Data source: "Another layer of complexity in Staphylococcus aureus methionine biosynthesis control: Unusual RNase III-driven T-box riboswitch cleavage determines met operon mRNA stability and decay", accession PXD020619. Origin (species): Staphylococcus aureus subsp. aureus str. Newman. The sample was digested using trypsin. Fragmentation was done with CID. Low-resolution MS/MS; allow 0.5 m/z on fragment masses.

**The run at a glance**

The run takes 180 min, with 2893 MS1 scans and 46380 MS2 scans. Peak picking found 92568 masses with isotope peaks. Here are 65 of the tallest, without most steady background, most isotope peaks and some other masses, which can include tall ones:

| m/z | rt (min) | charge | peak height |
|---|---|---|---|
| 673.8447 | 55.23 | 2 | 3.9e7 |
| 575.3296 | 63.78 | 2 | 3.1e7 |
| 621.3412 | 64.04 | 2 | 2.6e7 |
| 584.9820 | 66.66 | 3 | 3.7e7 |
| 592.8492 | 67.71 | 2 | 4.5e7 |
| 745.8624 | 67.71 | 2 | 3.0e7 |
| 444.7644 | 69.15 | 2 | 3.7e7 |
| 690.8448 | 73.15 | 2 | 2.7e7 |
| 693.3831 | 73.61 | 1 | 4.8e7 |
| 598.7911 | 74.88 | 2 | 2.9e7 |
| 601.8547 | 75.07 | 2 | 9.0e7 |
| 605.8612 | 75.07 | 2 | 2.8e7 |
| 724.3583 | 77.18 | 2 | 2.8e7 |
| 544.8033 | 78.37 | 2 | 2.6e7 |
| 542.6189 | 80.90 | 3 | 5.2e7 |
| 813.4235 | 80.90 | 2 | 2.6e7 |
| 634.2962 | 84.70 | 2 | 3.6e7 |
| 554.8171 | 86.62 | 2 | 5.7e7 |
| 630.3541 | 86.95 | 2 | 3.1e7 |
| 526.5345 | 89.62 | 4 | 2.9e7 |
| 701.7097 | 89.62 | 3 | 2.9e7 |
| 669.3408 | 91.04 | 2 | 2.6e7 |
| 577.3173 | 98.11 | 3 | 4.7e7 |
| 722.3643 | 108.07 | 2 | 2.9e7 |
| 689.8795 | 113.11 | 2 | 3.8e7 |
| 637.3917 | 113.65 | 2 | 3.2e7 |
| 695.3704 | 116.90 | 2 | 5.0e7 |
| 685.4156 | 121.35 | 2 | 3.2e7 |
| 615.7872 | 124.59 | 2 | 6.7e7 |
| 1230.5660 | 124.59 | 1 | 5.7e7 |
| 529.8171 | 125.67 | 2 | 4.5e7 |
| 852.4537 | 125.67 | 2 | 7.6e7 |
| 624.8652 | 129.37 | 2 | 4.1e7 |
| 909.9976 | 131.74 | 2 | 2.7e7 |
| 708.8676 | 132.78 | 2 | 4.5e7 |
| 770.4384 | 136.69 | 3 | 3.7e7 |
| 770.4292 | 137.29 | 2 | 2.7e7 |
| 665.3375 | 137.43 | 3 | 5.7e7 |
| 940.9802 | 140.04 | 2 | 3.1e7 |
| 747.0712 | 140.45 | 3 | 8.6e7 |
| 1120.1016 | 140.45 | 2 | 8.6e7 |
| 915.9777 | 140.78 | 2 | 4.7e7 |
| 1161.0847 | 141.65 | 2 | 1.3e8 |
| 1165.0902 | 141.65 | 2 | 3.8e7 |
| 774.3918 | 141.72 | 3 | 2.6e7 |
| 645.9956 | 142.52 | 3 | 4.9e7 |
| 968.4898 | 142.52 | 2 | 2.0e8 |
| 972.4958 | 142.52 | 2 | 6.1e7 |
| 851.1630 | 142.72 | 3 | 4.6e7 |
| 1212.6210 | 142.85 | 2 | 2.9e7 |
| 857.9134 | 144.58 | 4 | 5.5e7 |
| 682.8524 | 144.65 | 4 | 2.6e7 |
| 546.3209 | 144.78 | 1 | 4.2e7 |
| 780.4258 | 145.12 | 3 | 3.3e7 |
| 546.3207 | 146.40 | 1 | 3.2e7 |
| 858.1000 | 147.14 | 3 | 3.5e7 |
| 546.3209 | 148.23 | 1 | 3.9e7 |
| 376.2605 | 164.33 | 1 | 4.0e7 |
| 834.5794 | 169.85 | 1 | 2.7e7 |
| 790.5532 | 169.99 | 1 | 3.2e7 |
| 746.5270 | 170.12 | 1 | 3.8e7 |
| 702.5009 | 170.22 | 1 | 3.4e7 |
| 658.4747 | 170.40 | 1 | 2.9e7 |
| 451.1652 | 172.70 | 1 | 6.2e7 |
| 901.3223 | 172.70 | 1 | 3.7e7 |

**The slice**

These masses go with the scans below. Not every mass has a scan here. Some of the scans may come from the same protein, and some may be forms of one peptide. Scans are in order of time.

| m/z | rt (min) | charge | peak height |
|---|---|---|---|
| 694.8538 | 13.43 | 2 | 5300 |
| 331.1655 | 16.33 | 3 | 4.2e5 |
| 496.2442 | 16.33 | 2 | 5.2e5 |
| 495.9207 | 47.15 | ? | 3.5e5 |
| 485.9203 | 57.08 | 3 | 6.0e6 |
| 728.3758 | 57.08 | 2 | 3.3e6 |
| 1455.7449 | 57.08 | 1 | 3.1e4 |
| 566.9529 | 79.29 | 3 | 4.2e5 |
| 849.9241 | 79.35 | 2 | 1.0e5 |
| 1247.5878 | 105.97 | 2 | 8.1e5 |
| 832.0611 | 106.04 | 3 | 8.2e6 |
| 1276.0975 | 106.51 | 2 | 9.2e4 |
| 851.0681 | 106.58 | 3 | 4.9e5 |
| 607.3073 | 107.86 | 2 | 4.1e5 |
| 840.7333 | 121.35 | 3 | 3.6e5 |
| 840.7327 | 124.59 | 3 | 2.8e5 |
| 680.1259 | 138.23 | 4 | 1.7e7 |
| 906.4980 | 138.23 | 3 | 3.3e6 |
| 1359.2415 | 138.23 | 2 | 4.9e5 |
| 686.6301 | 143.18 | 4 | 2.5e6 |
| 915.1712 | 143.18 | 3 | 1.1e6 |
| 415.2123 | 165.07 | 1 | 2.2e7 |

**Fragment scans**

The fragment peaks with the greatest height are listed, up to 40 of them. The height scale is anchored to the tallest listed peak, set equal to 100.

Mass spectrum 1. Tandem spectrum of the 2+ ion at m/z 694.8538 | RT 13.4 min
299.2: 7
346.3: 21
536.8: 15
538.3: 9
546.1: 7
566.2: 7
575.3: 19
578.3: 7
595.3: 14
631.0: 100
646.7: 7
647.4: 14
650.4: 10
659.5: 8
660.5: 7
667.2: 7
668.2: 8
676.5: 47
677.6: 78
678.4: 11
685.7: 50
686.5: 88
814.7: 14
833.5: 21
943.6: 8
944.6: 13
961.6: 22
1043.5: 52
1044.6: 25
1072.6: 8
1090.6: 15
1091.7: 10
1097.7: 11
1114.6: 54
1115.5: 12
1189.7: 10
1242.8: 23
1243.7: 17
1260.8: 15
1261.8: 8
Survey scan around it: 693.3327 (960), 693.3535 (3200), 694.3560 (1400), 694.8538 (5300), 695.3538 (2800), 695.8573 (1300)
Best match: KAVEQEENDAKK
ID confidence: 0.99
Lower-ranked matches: n/a
Fragment matches:
| m/z | ion |
|---|---|
| 299.2 | b3 |
| 346.3 | y3 |
| 536.8 | y9-18^2+ |
| 538.3 | b5-18 |
| 546.1 | y9^2+ |
| 575.3 | y5 |
| 595.3 | y10^2+ |
| 631.0 | y11^2+ |
| 668.2 | b6-17 |
| 685.7 | parent-18^2+ |
| 833.5 | y7 |
| 943.6 | y8-18 |
| 944.6 | y8-17 |
| 961.6 | y8 |
| 1043.5 | b9 |
| 1044.6 | b9 isotope |
| 1072.6 | y9-18 |
| 1090.6 | y9 |
| 1091.7 | y9 isotope |
| 1097.7 | b10-17 |
| 1114.6 | b10 |
| 1115.5 | b10 isotope |
| 1189.7 | y10 |
| 1242.8 | b11 |
| 1243.7 | b11 isotope |
| 1260.8 | y11 |
| 1261.8 | y11 isotope |

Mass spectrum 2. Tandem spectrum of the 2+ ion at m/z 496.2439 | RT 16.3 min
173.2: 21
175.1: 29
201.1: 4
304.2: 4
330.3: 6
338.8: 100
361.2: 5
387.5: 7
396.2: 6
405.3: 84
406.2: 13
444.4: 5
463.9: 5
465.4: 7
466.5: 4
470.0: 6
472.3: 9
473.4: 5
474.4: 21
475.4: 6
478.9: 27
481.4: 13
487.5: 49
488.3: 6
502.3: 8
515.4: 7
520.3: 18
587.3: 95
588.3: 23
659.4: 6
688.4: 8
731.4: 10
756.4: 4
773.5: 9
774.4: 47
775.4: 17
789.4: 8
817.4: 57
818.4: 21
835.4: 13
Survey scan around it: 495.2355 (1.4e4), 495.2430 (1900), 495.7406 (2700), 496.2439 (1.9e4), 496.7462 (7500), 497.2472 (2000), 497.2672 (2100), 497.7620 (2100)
Best match: SIDRDTER
ID confidence: 0.99
Lower-ranked matches: n/a
Fragment matches:
| m/z | ion |
|---|---|
| 173.2 | a2 |
| 175.1 | y1 |
| 201.1 | b2 |
| 304.2 | y2 |
| 338.8 | y5^2+ |
| 396.2 | y6^2+ |
| 405.3 | y3 |
| 406.2 | y3 isotope |
| 472.3 | b4 |
| 487.5 | parent-18^2+ |
| 502.3 | y4-18 |
| 520.3 | y4 |
| 587.3 | b5 |
| 588.3 | b5 isotope |
| 659.4 | y5-17 |
| 688.4 | b6 |
| 773.5 | y6-18 |
| 774.4 | y6-17 |
| 775.4 | y6-17 isotope |
| 789.4 | a7 |
| 817.4 | b7 |
| 818.4 | b7 isotope |

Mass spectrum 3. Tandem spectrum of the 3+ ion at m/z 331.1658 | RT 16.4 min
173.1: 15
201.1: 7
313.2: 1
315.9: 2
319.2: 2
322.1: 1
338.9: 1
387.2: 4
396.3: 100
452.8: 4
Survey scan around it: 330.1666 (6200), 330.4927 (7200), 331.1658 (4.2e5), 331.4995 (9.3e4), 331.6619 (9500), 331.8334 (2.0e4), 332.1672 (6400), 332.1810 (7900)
Best match: SIDRDTER
ID confidence: 0.90
Lower-ranked matches: n/a
Fragment matches:
| m/z | ion |
|---|---|
| 173.1 | a2 |
| 201.1 | b2 |
| 396.3 | y6^2+ |
| 452.8 | y7^2+ |

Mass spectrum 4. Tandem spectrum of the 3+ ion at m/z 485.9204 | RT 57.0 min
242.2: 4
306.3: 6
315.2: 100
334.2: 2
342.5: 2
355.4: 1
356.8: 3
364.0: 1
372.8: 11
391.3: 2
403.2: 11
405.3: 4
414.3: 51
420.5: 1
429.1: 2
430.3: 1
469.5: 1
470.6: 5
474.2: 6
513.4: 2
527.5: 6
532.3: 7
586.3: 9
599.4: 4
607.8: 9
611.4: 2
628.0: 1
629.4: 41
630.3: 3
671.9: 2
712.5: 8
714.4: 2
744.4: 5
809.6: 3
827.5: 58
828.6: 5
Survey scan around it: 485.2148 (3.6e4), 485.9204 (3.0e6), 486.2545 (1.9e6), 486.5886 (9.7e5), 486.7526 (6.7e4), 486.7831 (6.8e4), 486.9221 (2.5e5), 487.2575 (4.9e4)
Best match: IKVEELDPENNR
ID confidence: 0.99
Lower-ranked matches: n/a
Fragment matches:
| m/z | ion |
|---|---|
| 242.2 | b2 |
| 315.2 | y5^2+ |
| 356.8 | b6^2+ |
| 372.8 | y6^2+ |
| 403.2 | y3 |
| 405.3 | b7-18^2+ |
| 414.3 | b7^2+ |
| 527.5 | b9^2+ |
| 532.3 | y4 |
| 599.4 | b5 |
| 607.8 | y10^2+ |
| 629.4 | y5 |
| 630.3 | y5 isotope |
| 712.5 | b6 |
| 744.4 | y6 |
| 827.5 | b7 |
| 828.6 | b7 isotope |

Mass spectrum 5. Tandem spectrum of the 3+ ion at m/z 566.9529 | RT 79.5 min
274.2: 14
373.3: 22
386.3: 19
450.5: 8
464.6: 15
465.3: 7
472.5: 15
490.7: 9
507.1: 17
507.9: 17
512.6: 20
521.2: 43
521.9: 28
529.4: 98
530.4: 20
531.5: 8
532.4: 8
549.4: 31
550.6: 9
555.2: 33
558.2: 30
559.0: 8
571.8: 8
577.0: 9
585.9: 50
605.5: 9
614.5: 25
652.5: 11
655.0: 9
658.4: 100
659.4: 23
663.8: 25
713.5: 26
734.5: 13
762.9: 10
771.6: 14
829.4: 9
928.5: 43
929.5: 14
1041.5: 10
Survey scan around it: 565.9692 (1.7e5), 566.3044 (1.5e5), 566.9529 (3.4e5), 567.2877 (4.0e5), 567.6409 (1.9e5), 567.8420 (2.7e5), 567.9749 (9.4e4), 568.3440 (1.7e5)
Best match: GQFHEN[+0.9840]DVIEGVVVR
ID confidence: 0.85
Lower-ranked matches: GQ[+0.9840]FHENDVIEGVVVR (prob. 0.10)
Too few site-determining ions to place the modification firmly.
Fragment matches, assuming the first:
| m/z | ion |
|---|---|
| 274.2 | y2 |
| 373.3 | y3 |
| 386.3 | y7^2+ |
| 464.6 | b8^2+ |
| 472.5 | y4 |
| 521.2 | b9^2+ |
| 529.4 | y5 |
| 530.4 | y5 isotope |
| 577.0 | b10-18^2+ |
| 585.9 | b10^2+ |
| 605.5 | b11-18^2+ |
| 614.5 | b11^2+ |
| 655.0 | b12-18^2+ |
| 658.4 | y6 |
| 659.4 | y6 isotope |
| 663.8 | b12^2+ |
| 713.5 | b13^2+ |
| 762.9 | b14^2+ |
| 771.6 | y7 |
| 829.4 | b7 |
| 928.5 | b8 |
| 929.5 | b8 isotope |
| 1041.5 | b9 |

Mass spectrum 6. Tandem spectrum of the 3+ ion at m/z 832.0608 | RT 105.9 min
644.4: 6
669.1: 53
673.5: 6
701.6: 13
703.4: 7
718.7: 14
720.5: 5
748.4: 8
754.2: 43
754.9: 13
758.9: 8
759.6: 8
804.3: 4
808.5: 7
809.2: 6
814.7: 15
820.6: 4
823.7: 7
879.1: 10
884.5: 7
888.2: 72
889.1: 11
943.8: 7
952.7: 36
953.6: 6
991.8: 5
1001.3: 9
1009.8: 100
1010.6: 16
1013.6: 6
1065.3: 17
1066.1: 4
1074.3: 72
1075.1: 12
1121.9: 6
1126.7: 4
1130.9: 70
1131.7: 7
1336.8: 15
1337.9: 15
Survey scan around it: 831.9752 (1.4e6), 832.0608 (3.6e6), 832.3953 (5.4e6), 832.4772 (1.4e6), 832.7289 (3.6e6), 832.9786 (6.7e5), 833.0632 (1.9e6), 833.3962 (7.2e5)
Best match: AYLENEEEDNPTIGDMIGDKLK
ID confidence: 0.99
Lower-ranked matches: n/a
Fragment matches:
| m/z | ion |
|---|---|
| 673.5 | y6 |
| 701.6 | y13^2+ |
| 720.5 | b6 |
| 754.2 | y20^3+ |
| 758.9 | y14^2+ |
| 804.3 | y7 |
| 808.5 | y21^3+ |
| 814.7 | y15-18^2+ or y15-17^2+ |
| 823.7 | y15^2+ |
| 879.1 | y16-18^2+ |
| 888.2 | y16^2+ |
| 952.7 | y17^2+ |
| 1009.8 | y18^2+ |
| 1074.3 | y19^2+ |
| 1130.9 | y20^2+ |

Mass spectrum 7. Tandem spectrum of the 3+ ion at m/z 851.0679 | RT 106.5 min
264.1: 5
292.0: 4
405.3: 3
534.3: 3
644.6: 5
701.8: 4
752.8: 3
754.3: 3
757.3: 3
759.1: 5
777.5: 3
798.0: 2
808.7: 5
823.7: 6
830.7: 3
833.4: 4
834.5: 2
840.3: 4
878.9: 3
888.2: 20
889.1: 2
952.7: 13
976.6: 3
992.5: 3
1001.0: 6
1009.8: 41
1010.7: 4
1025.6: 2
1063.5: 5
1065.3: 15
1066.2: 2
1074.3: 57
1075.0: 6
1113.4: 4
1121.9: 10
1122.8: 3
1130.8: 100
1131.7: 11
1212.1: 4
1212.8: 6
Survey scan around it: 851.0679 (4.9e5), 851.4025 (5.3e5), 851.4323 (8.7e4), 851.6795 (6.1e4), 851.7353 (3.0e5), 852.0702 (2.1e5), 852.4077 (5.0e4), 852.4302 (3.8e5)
Relative to scan 6, the neutral mass is about 57.02 Da heavier. Recurring here: scan 6's y14^2+, y15^2+, y16^2+, y17^2+, y18^2+, y19^2+ and y20^2+. Moved by the same mass: that scan's b6 to 777.5.
Best match: [+57.0215]-AYLENEEEDNPTIGDMIGDKLK
ID confidence: 0.85
Lower-ranked matches: another sequence or form (prob. 0.15)
Fragment matches:
| m/z | ion |
|---|---|
| 264.1 | a2 |
| 292.0 | b2 |
| 405.3 | b3 |
| 534.3 | b4 |
| 644.6 | y12^2+ |
| 759.1 | y14^2+ |
| 777.5 | b6 |
| 823.7 | y15^2+ |
| 888.2 | y16^2+ |
| 952.7 | y17^2+ |
| 976.6 | y9 |
| 1009.8 | y18^2+ |
| 1065.3 | y19-18^2+ or y19-17^2+ |
| 1074.3 | y19^2+ |
| 1121.9 | y20-18^2+ or y20-17^2+ |
| 1130.8 | y20^2+ |
| 1212.1 | y21^2+ |

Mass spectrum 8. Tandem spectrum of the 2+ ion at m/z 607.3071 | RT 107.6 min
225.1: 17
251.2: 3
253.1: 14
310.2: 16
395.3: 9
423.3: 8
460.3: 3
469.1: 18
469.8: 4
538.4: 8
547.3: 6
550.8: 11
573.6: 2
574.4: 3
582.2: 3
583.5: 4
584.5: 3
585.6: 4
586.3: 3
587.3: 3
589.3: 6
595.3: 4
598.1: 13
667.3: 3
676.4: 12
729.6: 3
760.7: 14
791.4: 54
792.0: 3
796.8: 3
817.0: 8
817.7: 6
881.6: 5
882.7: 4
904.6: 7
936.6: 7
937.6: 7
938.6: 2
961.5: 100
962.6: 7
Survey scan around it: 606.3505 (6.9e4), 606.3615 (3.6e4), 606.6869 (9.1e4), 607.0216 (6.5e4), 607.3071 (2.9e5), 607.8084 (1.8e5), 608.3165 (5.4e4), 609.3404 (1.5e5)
Best match: [+26.0157]-ILGIDEENER
ID confidence: 0.70
Lower-ranked matches: another sequence or form (prob. 0.30)
Fragment matches:
| m/z | ion |
|---|---|
| 225.1 | a2 |
| 253.1 | b2 |
| 310.2 | b3 |
| 395.3 | a4 |
| 423.3 | b4 |
| 538.4 | b5 |
| 547.3 | y4 |
| 667.3 | b6 |
| 676.4 | y5 |
| 791.4 | y6 |
| 904.6 | y7 |
| 961.5 | y8 |
| 962.6 | y8 isotope |

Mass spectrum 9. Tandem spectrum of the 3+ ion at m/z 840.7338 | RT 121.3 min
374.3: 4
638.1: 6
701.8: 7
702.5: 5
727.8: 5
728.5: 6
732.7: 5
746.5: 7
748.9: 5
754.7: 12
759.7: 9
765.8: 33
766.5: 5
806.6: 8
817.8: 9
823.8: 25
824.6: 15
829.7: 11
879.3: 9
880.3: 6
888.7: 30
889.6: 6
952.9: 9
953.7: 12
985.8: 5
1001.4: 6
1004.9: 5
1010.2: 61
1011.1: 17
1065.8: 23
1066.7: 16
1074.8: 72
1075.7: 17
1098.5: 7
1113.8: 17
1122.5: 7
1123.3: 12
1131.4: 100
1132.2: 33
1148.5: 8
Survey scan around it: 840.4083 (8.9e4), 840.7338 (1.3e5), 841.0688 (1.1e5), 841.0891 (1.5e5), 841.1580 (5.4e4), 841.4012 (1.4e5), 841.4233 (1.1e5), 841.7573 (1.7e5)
Best match: no reliable match

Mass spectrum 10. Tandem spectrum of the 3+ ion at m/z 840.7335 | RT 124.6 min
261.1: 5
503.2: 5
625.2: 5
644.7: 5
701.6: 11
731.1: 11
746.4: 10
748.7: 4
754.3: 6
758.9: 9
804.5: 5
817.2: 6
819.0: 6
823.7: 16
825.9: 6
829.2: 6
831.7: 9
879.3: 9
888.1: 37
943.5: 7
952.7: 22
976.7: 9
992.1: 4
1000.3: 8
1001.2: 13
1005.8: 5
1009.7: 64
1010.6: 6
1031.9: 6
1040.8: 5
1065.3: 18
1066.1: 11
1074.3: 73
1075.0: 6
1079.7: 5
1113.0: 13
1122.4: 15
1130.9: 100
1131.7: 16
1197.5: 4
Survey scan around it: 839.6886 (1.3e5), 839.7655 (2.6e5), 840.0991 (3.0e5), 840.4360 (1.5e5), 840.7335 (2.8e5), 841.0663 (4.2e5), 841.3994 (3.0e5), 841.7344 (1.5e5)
Compared with scan 6, this peptide measures about 26.02 Da heavier. Recurring here: scan 6's y7, y13^2+, y14^2+, y15^2+, y16^2+, y17^2+, y19^2+ and y20^3+. Moved by the same mass: scan 6's b6 to 746.4.
Best match: [+26.0157]-AYLENEEEDNPTIGDMIGDKLK
ID confidence: 0.80
Lower-ranked matches: another sequence or form (prob. 0.20)
Fragment matches:
| m/z | ion |
|---|---|
| 261.1 | b2 |
| 644.7 | y12^2+ |
| 701.6 | y13^2+ |
| 746.4 | b6 |
| 754.3 | y20^3+ |
| 758.9 | y14^2+ |
| 804.5 | y7 |
| 823.7 | y15^2+ |
| 879.3 | y16-18^2+ or y16-17^2+ |
| 888.1 | y16^2+ |
| 943.5 | y17-18^2+ |
| 952.7 | y17^2+ |
| 976.7 | y9 |
| 1000.3 | b18-18^2+ or y18-18^2+ |
| 1009.7 | y18^2+ or b18^2+ |
| 1065.3 | y19-18^2+ |
| 1074.3 | y19^2+ |
| 1130.9 | y20^2+ or b20^2+ |

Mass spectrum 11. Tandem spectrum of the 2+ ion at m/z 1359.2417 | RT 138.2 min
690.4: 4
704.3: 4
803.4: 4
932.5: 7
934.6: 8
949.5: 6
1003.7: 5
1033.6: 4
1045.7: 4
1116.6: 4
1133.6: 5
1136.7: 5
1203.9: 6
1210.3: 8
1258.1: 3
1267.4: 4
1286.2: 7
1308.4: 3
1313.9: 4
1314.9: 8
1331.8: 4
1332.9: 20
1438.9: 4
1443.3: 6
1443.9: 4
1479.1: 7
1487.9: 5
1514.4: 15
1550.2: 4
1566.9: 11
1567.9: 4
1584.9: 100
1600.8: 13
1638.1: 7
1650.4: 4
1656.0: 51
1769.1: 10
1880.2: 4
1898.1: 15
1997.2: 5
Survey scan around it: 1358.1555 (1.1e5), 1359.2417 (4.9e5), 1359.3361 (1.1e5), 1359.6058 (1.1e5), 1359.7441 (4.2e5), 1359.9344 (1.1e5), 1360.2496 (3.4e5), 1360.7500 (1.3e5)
Best match: LANFGAFVEIAPGVQGLVHISEIAHK
ID confidence: 0.99
Lower-ranked matches: n/a
Fragment matches:
| m/z | ion |
|---|---|
| 704.3 | b7-17 |
| 803.4 | b8-17 |
| 932.5 | b9-17 |
| 934.6 | y8 |
| 949.5 | b9 |
| 1033.6 | y9 |
| 1045.7 | b10-17 |
| 1116.6 | b11-17 |
| 1133.6 | b11 |
| 1136.7 | y22^2+ |
| 1203.9 | y11 |
| 1210.3 | y23^2+ |
| 1267.4 | y24^2+ |
| 1286.2 | b25^2+ |
| 1313.9 | y12-18 |
| 1314.9 | y12-17 |
| 1331.8 | y12 |
| 1487.9 | y14 |
| 1566.9 | y15-18 |
| 1584.9 | y15 |
| 1638.1 | y16-18 |
| 1656.0 | y16 |
| 1769.1 | y17 |
| 1880.2 | y18-18 |
| 1898.1 | y18 |
| 1997.2 | y19 |

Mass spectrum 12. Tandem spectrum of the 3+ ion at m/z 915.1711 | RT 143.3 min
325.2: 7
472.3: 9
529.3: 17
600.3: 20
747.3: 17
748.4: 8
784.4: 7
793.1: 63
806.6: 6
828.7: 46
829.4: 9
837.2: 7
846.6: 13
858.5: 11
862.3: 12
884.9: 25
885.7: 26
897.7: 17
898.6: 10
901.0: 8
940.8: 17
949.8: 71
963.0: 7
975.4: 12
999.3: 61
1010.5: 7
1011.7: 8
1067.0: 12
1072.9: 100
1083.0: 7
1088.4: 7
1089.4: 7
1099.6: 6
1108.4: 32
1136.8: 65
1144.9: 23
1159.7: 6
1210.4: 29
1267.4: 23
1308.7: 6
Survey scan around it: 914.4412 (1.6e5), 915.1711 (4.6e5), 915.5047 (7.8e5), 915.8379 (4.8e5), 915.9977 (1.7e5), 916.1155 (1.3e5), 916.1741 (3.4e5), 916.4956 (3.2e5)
Best match: [+26.0157]-LANFGAFVEIAPGVQGLVHISEIAHK
ID confidence: 0.40
Lower-ranked matches: another sequence or form (prob. 0.60)
Fragment matches:
| m/z | ion |
|---|---|
| 325.2 | b3 |
| 472.3 | b4 |
| 529.3 | b5 |
| 600.3 | b6 |
| 747.3 | b7 |
| 748.4 | b7 isotope |
| 793.1 | y15^2+ |
| 828.7 | y16^2+ |
| 829.4 | b8-17 |
| 846.6 | b8 |
| 884.9 | y17^2+ |
| 940.8 | y18-18^2+ |
| 949.8 | y18^2+ |
| 975.4 | b9 |
| 999.3 | y19^2+ |
| 1072.9 | y20^2+ |
| 1108.4 | y21^2+ |
| 1136.8 | y22^2+ |
| 1159.7 | b11 |
| 1210.4 | y23^2+ |
| 1267.4 | y24^2+ |

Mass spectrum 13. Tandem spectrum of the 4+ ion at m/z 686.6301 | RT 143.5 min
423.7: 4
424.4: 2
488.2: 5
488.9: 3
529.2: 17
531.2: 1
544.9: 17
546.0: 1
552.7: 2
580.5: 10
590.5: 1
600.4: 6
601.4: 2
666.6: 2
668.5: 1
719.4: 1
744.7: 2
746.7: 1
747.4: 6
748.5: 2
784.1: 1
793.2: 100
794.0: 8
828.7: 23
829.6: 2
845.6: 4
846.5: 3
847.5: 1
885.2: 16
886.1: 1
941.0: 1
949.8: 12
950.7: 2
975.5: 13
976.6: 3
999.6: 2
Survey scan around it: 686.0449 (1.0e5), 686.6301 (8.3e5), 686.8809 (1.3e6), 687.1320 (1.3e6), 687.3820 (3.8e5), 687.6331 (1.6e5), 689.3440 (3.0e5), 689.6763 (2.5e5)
Best match: [+26.0157]-LANFGAFVEIAPGVQGLVHISEIAHK
ID confidence: 0.35
Lower-ranked matches: another sequence or form (prob. 0.65)
Fragment matches:
| m/z | ion |
|---|---|
| 529.2 | b5 or y15^3+ |
| 544.9 | b10^2+ |
| 552.7 | y16^3+ |
| 580.5 | b11^2+ or y5-17 |
| 600.4 | b6 |
| 601.4 | b6 isotope |
| 744.7 | y14^2+ |
| 747.4 | b7 |
| 748.5 | b7 isotope |
| 793.2 | y15^2+ |
| 828.7 | y16^2+ |
| 846.5 | b8 |
| 847.5 | b8 isotope |
| 885.2 | y17^2+ |
| 949.8 | y18^2+ |
| 975.5 | b9 |
| 976.6 | b9 isotope |

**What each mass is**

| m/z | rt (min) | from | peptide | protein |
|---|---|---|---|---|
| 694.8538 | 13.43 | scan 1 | KAVEQEENDAKK | rpsA |
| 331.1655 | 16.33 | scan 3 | SIDRDTER | rpsA |
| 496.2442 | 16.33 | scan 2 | SIDRDTER | rpsA |
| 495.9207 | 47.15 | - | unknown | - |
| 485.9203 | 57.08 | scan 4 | IKVEELDPENNR | rpsA |
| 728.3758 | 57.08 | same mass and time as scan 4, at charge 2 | IKVEELDPENNR | rpsA |
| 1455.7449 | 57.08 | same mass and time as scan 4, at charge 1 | IKVEELDPENNR | rpsA |
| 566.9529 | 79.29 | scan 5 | GQFHEN[+0.9840]DVIEGVVVR (site uncertain) | rpsA |
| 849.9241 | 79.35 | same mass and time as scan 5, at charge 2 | GQFHEN[+0.9840]DVIEGVVVR (site uncertain) | rpsA |
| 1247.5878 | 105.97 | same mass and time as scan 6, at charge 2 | AYLENEEEDNPTIGDMIGDKLK | rpsA |
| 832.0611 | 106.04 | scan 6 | AYLENEEEDNPTIGDMIGDKLK | rpsA |
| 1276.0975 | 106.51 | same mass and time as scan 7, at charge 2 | [+57.0215]-AYLENEEEDNPTIGDMIGDKLK | rpsA |
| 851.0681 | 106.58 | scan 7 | [+57.0215]-AYLENEEEDNPTIGDMIGDKLK | rpsA |
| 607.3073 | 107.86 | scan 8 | [+26.0157]-ILGIDEENER (uncertain) | rpsA, if the peptide is right |
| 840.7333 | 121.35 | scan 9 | unknown | - |
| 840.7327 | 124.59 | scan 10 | [+26.0157]-AYLENEEEDNPTIGDMIGDKLK (uncertain) | rpsA, if the peptide is right |
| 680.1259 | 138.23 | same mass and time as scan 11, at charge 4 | LANFGAFVEIAPGVQGLVHISEIAHK | rpsA |
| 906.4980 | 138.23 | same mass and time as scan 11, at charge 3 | LANFGAFVEIAPGVQGLVHISEIAHK | rpsA |
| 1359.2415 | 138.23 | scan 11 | LANFGAFVEIAPGVQGLVHISEIAHK | rpsA |
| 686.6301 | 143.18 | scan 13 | [+26.0157]-LANFGAFVEIAPGVQGLVHISEIAHK (only a guess) | rpsA, if the peptide is right |
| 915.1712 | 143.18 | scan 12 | [+26.0157]-LANFGAFVEIAPGVQGLVHISEIAHK (only a guess) | rpsA, if the peptide is right |
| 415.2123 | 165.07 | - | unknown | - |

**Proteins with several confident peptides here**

- Scans 1, 2, 3, 4, 5, 6, 7 and 11: 6 peptides of Small ribosomal subunit protein bS1 (rpsA, Q99U14). These scans cover residues 156-167, 173-184, 249-256, 274-314 and 366-387 of its 391 residues. Scans 8, 10, 12 and 13 may belong here too.